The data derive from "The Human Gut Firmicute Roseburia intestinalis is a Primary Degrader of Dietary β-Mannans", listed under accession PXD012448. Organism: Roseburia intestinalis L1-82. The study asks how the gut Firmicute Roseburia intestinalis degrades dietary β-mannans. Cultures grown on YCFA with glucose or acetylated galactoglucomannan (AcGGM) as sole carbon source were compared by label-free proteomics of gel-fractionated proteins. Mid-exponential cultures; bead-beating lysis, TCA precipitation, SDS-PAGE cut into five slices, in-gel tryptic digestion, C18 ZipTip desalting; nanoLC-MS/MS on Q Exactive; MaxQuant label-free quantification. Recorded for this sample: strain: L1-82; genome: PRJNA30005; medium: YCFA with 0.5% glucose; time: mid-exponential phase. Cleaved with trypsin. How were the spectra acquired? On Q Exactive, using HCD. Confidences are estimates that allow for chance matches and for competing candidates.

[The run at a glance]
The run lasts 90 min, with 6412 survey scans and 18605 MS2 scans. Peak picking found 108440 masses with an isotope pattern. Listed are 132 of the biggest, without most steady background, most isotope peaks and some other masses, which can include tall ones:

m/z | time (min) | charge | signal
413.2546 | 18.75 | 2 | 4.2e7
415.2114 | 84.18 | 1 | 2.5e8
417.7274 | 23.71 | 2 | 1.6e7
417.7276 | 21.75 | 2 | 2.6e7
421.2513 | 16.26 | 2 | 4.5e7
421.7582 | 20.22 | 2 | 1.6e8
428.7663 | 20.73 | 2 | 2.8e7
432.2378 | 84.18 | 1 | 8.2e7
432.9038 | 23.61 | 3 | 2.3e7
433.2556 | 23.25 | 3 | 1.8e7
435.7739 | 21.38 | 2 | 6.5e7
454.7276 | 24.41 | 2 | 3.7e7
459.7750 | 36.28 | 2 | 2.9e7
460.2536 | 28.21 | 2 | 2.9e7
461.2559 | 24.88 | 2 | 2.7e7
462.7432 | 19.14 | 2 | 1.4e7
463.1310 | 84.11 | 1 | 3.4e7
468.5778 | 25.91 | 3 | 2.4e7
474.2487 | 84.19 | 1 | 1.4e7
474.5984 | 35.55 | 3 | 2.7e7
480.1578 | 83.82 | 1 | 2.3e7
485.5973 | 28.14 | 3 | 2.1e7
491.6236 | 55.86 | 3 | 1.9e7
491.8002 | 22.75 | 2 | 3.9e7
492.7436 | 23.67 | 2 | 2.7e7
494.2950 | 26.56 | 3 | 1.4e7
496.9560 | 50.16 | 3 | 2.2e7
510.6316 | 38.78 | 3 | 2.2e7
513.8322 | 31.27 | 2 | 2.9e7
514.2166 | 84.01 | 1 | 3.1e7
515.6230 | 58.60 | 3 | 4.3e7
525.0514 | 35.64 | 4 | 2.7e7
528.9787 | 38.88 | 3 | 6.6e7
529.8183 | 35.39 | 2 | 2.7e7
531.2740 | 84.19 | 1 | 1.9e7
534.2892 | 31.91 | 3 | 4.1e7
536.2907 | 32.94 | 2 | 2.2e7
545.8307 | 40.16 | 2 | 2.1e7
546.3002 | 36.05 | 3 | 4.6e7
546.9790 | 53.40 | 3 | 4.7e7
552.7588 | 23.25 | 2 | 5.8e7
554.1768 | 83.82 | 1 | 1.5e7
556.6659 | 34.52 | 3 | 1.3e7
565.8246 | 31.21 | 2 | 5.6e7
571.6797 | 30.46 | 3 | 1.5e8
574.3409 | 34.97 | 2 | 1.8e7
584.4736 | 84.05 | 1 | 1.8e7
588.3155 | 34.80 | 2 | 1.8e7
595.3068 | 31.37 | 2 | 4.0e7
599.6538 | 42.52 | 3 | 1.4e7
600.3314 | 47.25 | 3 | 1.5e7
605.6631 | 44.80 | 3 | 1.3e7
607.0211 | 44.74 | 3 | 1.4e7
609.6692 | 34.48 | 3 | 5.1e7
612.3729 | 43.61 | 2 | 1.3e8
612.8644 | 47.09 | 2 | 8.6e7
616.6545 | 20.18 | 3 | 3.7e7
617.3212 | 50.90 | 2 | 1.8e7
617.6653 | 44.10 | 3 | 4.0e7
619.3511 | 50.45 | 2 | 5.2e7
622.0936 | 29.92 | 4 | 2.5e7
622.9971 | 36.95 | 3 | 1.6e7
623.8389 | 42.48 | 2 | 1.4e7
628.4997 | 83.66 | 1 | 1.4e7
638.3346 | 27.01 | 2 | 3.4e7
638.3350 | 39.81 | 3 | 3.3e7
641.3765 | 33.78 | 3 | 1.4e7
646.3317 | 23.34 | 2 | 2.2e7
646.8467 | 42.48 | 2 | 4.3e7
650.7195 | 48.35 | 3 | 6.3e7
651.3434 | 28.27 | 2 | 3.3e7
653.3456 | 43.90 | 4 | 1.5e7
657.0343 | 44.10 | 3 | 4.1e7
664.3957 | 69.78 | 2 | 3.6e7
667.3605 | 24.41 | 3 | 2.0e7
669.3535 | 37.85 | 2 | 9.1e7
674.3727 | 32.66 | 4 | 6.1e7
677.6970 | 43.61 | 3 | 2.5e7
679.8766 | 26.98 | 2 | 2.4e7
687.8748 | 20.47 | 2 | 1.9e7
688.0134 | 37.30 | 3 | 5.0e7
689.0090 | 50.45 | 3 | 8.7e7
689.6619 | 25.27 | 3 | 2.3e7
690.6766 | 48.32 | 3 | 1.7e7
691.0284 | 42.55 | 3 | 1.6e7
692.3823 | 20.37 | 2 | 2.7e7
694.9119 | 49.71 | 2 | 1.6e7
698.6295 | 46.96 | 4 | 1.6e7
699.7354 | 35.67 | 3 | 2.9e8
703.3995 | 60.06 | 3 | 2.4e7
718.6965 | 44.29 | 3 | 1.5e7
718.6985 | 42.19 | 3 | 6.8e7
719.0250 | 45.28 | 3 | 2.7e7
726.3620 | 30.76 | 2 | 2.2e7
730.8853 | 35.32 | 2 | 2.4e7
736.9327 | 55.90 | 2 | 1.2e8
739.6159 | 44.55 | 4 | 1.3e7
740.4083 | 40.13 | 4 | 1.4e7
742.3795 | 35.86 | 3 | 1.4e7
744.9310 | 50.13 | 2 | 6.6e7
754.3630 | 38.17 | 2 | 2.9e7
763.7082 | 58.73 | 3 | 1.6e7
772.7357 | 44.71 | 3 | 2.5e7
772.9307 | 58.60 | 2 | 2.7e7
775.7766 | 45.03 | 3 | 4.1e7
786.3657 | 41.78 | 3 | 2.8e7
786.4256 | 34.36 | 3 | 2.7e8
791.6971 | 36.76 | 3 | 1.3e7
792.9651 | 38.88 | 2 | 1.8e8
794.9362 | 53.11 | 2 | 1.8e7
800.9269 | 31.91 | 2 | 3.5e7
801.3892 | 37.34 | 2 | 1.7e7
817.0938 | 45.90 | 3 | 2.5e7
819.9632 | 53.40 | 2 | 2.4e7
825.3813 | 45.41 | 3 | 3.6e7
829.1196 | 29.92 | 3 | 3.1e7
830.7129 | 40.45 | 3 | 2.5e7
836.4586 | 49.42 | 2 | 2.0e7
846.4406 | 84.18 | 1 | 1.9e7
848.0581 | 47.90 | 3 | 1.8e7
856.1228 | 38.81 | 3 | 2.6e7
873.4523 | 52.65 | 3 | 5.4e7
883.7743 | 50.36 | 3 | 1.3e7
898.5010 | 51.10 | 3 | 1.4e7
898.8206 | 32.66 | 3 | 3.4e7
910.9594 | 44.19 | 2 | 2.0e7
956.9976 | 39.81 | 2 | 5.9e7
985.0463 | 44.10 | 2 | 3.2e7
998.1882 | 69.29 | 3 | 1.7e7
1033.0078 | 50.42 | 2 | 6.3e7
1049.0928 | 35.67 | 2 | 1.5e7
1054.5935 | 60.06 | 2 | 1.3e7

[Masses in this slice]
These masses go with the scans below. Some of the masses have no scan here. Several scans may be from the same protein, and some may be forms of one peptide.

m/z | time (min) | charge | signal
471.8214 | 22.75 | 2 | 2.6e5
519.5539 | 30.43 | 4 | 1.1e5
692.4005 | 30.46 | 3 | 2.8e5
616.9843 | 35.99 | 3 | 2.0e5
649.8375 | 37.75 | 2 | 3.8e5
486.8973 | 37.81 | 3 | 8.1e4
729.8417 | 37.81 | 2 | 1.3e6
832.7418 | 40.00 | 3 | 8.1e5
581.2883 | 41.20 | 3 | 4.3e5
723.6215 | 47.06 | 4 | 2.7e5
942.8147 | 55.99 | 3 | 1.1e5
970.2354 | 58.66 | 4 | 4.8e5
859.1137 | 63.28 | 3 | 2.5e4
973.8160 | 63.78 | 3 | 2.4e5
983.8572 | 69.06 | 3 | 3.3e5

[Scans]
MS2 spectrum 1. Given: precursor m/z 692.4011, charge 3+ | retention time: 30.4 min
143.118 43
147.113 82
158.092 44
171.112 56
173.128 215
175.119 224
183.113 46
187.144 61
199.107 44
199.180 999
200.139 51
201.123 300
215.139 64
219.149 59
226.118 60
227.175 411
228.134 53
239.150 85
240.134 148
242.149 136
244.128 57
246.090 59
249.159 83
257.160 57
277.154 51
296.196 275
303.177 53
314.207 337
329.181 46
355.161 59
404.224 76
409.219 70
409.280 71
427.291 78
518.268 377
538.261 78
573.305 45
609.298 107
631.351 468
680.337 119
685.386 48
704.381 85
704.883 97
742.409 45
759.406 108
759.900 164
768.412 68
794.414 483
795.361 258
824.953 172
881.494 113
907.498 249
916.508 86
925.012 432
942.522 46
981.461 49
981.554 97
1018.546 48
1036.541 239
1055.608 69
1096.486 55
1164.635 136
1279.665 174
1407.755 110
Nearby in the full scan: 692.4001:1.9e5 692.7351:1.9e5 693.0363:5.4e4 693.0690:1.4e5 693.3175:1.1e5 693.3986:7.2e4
Best match: LLSLLQKDKELYLNTQR
Reliability: firm
Labelled peaks:
y1-NH3 158.09
int(LS-CO) 173.13
y1 175.12
int(LS-H2O) 183.11
a2 199.18
int(LS) 201.12
b2 227.18
int(LN) 228.13
int(LQ) 242.15
int(KD) 244.13
int(LY-CO) 249.16
int(QK) 257.16
int(LY) 277.15
b3-H2O 296.20
y2 303.18
b3 314.21
y3 404.22
b4-H2O 409.28
b4 427.29
y4 518.27
y5 631.35
y11^2 704.38
y11^2+i 704.88
y12-H2O^2 759.41
y12-NH3^2 759.90
y12^2 768.41
y6 794.41
y13^2 824.95
y14^2 881.49
y7 907.50
y15^2 925.01
b16-NH3^2 942.52
y16^2 981.55
y8 1036.54
y9 1164.64
y10 1279.67
y11 1407.76
Probably mixed in: AKEMIFTC[Carbamidomethyl]DSVDAAEAYR (3+), giving b2 200.14, b3 329.18, y3 409.22, y4 538.26, b5 573.31, y5 609.30, y6 680.34, y7 795.36, y9 981.46, b9 1096.49

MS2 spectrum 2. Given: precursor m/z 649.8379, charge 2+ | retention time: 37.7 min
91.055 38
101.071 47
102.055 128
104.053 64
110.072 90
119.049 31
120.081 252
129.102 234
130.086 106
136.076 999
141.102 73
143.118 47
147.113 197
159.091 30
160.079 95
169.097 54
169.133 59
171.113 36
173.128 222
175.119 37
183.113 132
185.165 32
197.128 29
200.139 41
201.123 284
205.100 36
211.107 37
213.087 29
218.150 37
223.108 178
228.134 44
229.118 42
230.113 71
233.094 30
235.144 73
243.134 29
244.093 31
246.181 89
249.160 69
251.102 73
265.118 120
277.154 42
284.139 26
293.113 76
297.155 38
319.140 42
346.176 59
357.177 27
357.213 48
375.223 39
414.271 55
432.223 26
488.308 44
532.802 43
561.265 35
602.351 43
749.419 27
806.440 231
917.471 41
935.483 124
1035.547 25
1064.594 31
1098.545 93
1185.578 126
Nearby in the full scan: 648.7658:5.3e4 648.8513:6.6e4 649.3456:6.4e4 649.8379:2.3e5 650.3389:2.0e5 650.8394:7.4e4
Best match: ISYEGFNLEVK
Reliability: firm
Labelled peaks:
imm E 102.06
imm F 120.08
y1-H2O 129.10
y1-NH3 130.09
imm Y 136.08
y1 147.11
a2 173.13
b2-H2O 183.11
int(NL-CO) 200.14
b2 201.12
int(EV-H2O) 211.11
int(SY-CO) 223.11
int(NL) 228.13
int(EV) 229.12
int(LE) 243.13
y2 246.18
int(SY) 251.10
int(YE-CO) 265.12
int(YE) 293.11
int(GFN) 319.14
b3-H2O 346.18
int(NLE) 357.18
y3-H2O 357.21
y3 375.22
int(GFNL) 432.22
y4 488.31
y5 602.35
y6 749.42
y7 806.44
y8-H2O 917.47
y8 935.48
y9 1098.55
y10 1185.58

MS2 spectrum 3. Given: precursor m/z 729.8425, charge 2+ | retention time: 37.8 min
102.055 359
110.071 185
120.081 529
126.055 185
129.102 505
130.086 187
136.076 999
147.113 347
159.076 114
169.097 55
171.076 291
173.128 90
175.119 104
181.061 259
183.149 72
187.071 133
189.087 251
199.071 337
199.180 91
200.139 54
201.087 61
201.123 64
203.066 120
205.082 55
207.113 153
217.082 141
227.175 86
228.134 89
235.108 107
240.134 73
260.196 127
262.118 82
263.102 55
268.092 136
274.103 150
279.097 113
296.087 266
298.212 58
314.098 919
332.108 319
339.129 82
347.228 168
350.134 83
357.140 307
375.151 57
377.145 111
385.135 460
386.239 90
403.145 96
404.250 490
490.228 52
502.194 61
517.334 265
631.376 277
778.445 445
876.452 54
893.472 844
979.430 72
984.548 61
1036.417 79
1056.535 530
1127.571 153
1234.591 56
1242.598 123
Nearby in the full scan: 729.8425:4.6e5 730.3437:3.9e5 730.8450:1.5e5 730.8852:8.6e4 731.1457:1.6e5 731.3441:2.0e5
Best match: ESDAYDFNLGSIK
Reliability: firm
Labelled peaks:
a1 102.06
imm F 120.08
y1-H2O 129.10
y1-NH3 130.09
imm Y 136.08
y1 147.11
int(DA-CO) 159.08
int(SI-CO) 173.13
int(DA) 187.07
a2 189.09
b2-H2O 199.07
int(NL-CO) 200.14
int(SI) 201.12
int(SD) 203.07
int(AY-CO) 207.11
b2 217.08
int(NL) 228.13
int(AY) 235.11
y2 260.20
int(FN) 262.12
int(DF) 263.10
int(SDA) 274.10
int(YD) 279.10
b3-H2O 314.10
b3 332.11
y3 347.23
int(DAY) 350.13
a4 375.15
int(DFN) 377.15
b4-H2O 385.14
y4-H2O 386.24
b4 403.15
y4 404.25
int(DFNL) 490.23
y5 517.33
y6 631.38
y7 778.45
y8-NH3 876.45
y8 893.47
y9 1056.54
y10 1127.57
y11 1242.60

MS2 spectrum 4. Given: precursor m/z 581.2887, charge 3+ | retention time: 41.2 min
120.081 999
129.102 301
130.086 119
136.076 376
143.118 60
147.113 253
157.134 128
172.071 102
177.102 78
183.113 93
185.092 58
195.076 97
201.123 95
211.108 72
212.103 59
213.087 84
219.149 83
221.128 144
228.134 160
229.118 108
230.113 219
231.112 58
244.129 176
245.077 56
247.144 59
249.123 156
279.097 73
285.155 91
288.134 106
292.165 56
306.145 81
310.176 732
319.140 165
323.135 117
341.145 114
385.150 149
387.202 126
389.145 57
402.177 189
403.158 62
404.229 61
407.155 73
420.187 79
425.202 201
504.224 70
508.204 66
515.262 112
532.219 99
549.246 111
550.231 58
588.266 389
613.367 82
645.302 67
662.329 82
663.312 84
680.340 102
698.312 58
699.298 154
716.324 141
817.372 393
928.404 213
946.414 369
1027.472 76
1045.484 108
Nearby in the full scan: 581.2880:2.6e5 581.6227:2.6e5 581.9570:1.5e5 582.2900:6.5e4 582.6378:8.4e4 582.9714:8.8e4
Best match: not identified

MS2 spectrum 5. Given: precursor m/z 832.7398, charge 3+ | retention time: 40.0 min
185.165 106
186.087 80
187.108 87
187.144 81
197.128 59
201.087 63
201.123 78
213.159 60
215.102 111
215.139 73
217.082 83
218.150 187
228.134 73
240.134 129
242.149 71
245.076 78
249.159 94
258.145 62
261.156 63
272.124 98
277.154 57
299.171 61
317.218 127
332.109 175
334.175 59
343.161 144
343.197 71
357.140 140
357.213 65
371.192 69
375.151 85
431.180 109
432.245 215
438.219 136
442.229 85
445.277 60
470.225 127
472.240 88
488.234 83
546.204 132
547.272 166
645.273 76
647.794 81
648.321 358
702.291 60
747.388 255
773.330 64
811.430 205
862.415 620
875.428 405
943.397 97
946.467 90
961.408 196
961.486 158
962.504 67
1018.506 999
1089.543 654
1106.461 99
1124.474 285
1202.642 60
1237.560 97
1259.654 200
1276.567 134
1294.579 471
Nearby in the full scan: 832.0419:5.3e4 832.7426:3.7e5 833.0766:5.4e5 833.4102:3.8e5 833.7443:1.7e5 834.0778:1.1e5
Best match: EKVDESDSAYLGIAGVDVTDDVAK
Reliability: firm
Labelled peaks:
int(VD-CO) 187.11
y2-NH3 201.12
int(VD) 215.10
int(ES) 217.08
y2 218.15
int(AGV) 228.13
b2-H2O 240.13
int(GIA) 242.15
int(DE) 245.08
int(YL-CO) 249.16
b2 258.15
int(GVD) 272.12
int(YL) 277.15
int(GIAG) 299.17
y3 317.22
int(DES) 332.11
int(YLG) 334.18
int(AGVD) 343.16
int(KVD) 343.20
b3 357.21
int(GVDV) 371.19
int(VDES) 431.18
y4 432.25
b4 472.24
y5 547.27
b12^2 647.79
y6 648.32
y7 747.39
y8 862.42
b9-H2O 943.40
b9 961.41
y9 961.49
y10 1018.51
y11 1089.54
b10-H2O 1106.46
b10 1124.47
b11 1237.56
y13 1259.65
b12-H2O 1276.57
b12 1294.58

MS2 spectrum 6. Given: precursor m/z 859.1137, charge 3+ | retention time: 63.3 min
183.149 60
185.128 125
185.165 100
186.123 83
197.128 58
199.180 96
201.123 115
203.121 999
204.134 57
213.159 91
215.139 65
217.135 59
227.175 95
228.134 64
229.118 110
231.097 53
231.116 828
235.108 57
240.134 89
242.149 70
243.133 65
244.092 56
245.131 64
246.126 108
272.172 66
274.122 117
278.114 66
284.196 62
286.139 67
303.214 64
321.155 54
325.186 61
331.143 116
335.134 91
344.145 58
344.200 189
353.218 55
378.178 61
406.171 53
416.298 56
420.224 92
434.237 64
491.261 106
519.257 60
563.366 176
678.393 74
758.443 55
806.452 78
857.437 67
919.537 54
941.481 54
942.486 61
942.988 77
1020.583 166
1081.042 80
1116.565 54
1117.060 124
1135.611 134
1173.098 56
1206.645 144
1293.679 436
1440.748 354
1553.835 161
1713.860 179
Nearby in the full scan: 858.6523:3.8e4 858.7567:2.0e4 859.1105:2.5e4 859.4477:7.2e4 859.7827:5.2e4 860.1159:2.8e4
Best match: MVIAGGYGIC[Carbamidomethyl]LFSADTLQDFLKR
Reliability: firm
Labelled peaks:
int(IA) 185.13
int(VI-CO) 185.17
int(TL-H2O) 197.13
a2 203.12
int(VI) 213.16
int(TL) 215.14
b2 231.12
int(FS) 235.11
int(LQ) 242.15
int(QD) 244.09
int(IC[Carbamidomethyl]-CO) 246.13
int(IC[Carbamidomethyl]) 274.12
int(GGY) 278.11
int(VIA) 284.20
y2 303.21
int(GIC[Carbamidomethyl]) 331.14
int(GGYG) 335.13
b3 344.20
y3 416.30
y4 563.37
y5 678.39
y6 806.45
y14^2 857.44
y7 919.54
y16^2 942.49
y16^2+i 942.99
y8 1020.58
y19^2 1081.04
y20^2 1116.57
y20^2+i 1117.06
y9 1135.61
y21^2 1173.10
y10 1206.65
y11 1293.68
y12 1440.75
y13 1553.84
y14 1713.86

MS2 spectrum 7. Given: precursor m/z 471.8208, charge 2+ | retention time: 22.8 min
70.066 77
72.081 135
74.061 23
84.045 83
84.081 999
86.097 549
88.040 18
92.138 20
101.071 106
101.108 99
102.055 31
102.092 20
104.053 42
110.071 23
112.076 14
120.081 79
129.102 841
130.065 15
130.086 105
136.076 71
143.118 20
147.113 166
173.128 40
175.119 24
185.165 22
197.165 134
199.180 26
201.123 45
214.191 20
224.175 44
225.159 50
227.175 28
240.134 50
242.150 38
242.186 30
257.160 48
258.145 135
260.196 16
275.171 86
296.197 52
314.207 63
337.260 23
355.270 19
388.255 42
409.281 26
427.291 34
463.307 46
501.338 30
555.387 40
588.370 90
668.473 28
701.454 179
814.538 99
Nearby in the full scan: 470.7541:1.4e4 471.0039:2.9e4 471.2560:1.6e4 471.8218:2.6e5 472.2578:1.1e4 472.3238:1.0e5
Best match: KLLSLLQK
Reliability: firm
Labelled peaks:
imm Q-NH3 84.05
imm K-NH3 84.08
imm L/I 86.10
imm Q 101.07
a1 101.11
y1-H2O 129.10
y1-NH3 130.09
y1 147.11
a2 214.19
b2-H2O 224.18
b2-NH3 225.16
b2 242.19
y2-H2O 257.16
y2-NH3 258.15
y2 275.17
int(LLS-H2O) 296.20
int(LLS) 314.21
b3-H2O 337.26
b3 355.27
y3 388.26
int(LLSL) 427.29
precursor-NH3^2 463.31
y4 501.34
b5 555.39
y5 588.37
b6 668.47
y6 701.45
y7 814.54

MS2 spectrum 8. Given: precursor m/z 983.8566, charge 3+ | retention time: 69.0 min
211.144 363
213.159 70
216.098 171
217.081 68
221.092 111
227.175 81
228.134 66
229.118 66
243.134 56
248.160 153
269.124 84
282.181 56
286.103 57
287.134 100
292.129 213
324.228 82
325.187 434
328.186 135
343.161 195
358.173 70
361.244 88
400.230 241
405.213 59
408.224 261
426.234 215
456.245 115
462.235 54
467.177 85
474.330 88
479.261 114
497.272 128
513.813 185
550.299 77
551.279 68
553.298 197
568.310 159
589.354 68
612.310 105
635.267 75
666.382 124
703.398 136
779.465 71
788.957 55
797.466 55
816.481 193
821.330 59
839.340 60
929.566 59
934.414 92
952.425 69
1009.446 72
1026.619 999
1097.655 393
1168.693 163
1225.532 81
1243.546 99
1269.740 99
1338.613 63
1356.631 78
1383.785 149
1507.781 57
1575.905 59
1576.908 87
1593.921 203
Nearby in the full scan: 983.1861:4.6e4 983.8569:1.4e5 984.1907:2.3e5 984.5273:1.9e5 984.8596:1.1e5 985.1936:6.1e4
Best match: YSDTSVEGIGYAIPINTAAPIINDLITK
Reliability: firm
Labelled peaks:
int(IP) 211.14
int(NT) 216.10
int(DT) 217.08
int(GY) 221.09
int(II) 227.18
int(IN) 228.13
int(VE) 229.12
y2 248.16
int(NTA-H2O) 269.12
int(AIP) 282.18
int(NTA) 287.13
int(GYA) 292.13
int(IPI) 324.23
int(PIN) 325.19
int(IND) 343.16
int(NTAA) 358.17
y3 361.24
y7-NH3^2 400.23
int(IGYA) 405.21
int(PINT) 426.23
int(IIND) 456.25
b4 467.18
y4 474.33
int(PINTA) 497.27
y9^2 513.81
int(PIIND) 553.30
int(PINTAA) 568.31
y5 589.35
b6-H2O 635.27
int(PIINDL) 666.38
y6 703.40
y15-NH3^2 788.96
y15^2 797.47
y7 816.48
b8-H2O 821.33
b8 839.34
y8 929.57
b9-H2O 934.41
b9 952.43
b10 1009.45
y9 1026.62
y10 1097.66
y11 1168.69
b12-H2O 1225.53
b12 1243.55
y12 1269.74
b13-H2O 1338.61
b13 1356.63
y13 1383.79
y15-H2O 1575.91
y15-H2O+i 1576.91
y15 1593.92

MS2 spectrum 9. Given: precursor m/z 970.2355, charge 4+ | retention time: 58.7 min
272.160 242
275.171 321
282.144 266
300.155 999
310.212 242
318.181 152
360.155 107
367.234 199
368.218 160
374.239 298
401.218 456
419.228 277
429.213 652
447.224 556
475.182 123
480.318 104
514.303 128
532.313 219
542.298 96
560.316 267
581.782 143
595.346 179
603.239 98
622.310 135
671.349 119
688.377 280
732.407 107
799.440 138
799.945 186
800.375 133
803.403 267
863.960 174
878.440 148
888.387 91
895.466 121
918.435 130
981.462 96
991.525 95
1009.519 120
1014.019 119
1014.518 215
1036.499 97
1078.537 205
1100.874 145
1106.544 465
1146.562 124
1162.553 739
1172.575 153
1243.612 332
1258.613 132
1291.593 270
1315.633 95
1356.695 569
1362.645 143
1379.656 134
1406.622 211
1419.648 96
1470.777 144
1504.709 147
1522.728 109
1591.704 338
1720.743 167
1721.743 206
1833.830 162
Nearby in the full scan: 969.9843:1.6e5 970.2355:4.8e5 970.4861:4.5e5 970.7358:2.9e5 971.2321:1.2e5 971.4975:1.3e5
Best match: EGIFIPLVGIDHYNYAIKLEGQDEPFDDQWVQK as its M+1 isotope
Reliability: firm
Labelled peaks:
a3 272.16
y2 275.17
b3-H2O 282.14
b3 300.16
int(PLV) 310.21
int(GIF) 318.18
int(PFD) 360.16
int(PLVG) 367.23
y3 374.24
a4 419.23
b4-H2O 429.21
b4 447.22
int(PFDD) 475.18
int(PLVGI) 480.32
b5-H2O 542.30
y9^2 581.78
int(PLVGID) 595.35
int(PFDDQ) 603.24
y5-NH3 671.35
y5 688.38
y6 803.40
y7 918.44
y16^2 981.46
y26^3 1036.50
b29^3 1106.54
y9 1162.55
y10 1291.59
y11 1406.62
y23^2 1419.65
y25^2 1504.71
y13 1591.70
y14 1720.74
y14+i 1721.74
y15 1833.83

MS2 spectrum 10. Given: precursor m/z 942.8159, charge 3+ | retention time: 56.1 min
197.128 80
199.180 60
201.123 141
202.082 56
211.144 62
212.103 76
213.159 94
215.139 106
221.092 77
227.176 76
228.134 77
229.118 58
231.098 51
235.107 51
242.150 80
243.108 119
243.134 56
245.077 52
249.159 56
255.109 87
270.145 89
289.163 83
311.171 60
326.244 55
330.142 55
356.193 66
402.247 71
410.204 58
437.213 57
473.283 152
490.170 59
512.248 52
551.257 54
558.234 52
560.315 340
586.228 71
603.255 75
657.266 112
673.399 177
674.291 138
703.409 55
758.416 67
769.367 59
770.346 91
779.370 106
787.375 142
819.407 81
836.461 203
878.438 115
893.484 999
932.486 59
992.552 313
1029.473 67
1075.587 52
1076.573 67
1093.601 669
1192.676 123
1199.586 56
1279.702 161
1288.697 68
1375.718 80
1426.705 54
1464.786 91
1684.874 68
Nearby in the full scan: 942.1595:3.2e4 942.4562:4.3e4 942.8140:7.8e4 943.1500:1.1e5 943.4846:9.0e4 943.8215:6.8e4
Best match: AGNSC[Carbamidomethyl]IAIGNALGYGQSVTVGYISALNR
Reliability: firm
Labelled peaks:
int(VT) 201.12
int(NS) 202.08
int(GY) 221.09
int(LN) 228.13
int(AIG) 242.15
b3 243.11
y2 289.16
b4 330.14
int(AIGN) 356.19
y3 402.25
y4 473.28
b5 490.17
y5 560.32
b6-NH3 586.23
b6 603.26
b7-NH3 657.27
y6 673.40
b7 674.29
b8-H2O 769.37
b8-NH3 770.35
b8 787.38
y7 836.46
y8 893.48
y9 992.55
b11 1029.47
y10-H2O 1075.59
y10-NH3 1076.57
y10 1093.60
y11 1192.68
b13 1199.59
y12 1279.70
y14 1464.79
y16 1684.87

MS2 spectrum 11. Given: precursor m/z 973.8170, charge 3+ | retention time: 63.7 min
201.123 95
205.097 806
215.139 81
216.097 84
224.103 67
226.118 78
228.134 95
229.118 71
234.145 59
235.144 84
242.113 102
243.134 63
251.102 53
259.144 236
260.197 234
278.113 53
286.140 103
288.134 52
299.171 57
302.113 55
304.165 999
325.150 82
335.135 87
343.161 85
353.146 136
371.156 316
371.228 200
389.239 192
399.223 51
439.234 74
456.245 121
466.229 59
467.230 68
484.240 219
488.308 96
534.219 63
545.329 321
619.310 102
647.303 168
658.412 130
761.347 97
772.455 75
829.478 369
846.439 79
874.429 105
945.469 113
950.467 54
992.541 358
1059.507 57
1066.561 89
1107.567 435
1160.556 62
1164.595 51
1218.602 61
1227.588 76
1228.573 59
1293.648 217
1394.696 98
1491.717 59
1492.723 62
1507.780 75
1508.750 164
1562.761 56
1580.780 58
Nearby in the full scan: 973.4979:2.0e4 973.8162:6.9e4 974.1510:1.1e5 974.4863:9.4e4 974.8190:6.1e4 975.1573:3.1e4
Best match: GFVYPGSEIYGGLANTWDYGNLGVELK
Reliability: firm
Labelled peaks:
int(VE-CO) 201.12
b2 205.10
int(EI-CO) 215.14
int(NT) 216.10
int(PGS-H2O) 224.10
int(NL) 228.13
int(VE) 229.12
int(PGS) 242.11
int(EI) 243.13
y2 260.20
int(YGG) 278.11
int(GVE) 286.14
int(TW) 288.13
int(LAN) 299.17
int(WD) 302.11
b3 304.17
int(YGN) 335.14
int(PGSE) 371.16
y3-H2O 371.23
y3 389.24
int(LGVE) 399.22
a4 439.23
b4 467.23
int(PGSEI) 484.24
y4 488.31
y5 545.33
int(PGSEIY) 647.30
y6 658.41
y7 772.46
y8 829.48
b9 950.47
y9 992.54
y10 1107.57
y11 1293.65
y12 1394.70
y13-NH3 1491.72
y13-NH3+i 1492.72
y13 1508.75
y14-NH3 1562.76

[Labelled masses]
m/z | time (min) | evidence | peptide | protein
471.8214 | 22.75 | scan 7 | KLLSLLQK | Uncharacterized protein (A0AAQ2Z5W6)
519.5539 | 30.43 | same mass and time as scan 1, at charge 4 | LLSLLQKDKELYLNTQR | Uncharacterized protein (A0AAQ2Z5W6)
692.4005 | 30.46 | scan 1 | LLSLLQKDKELYLNTQR | Uncharacterized protein (A0AAQ2Z5W6)
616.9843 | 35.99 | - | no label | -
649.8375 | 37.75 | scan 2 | ISYEGFNLEVK | Uncharacterized protein (A0AAQ2Z5W6)
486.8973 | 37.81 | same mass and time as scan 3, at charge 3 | ESDAYDFNLGSIK | Uncharacterized protein (A0AAQ2Z5W6)
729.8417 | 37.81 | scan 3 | ESDAYDFNLGSIK | Uncharacterized protein (A0AAQ2Z5W6)
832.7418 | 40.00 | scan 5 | EKVDESDSAYLGIAGVDVTDDVAK | Serine protease Do-like HtrA (C7G770)
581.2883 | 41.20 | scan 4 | no label | -
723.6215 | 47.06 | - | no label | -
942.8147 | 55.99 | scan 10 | AGNSC[Carbamidomethyl]IAIGNALGYGQSVTVGYISALNR | Serine protease Do-like HtrA (C7G770)
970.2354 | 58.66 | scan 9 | EGIFIPLVGIDHYNYAIKLEGQDEPFDDQWVQK as its M+1 isotope | Uncharacterized protein (A0AAQ2Z5W6)
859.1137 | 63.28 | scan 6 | MVIAGGYGIC[Carbamidomethyl]LFSADTLQDFLKR | Uncharacterized protein (A0AAQ2Z5W6)
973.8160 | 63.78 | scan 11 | GFVYPGSEIYGGLANTWDYGNLGVELK | glyS
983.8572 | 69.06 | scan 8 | YSDTSVEGIGYAIPINTAAPIINDLITK | Serine protease Do-like HtrA (C7G770)

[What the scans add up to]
- Scans 1, 2, 3, 6, 7 and 9: 6 peptides of Uncharacterized protein (RIL182_01332, A0AAQ2Z5W6). These scans cover residues 4-26, 33-94 and 205-217 of its 217 residues.
- Scans 5, 8 and 10: 3 peptides of Serine protease Do-like HtrA (htrA_1, C7G770). These scans cover residues 304-331 and 379-430 of its 512 residues.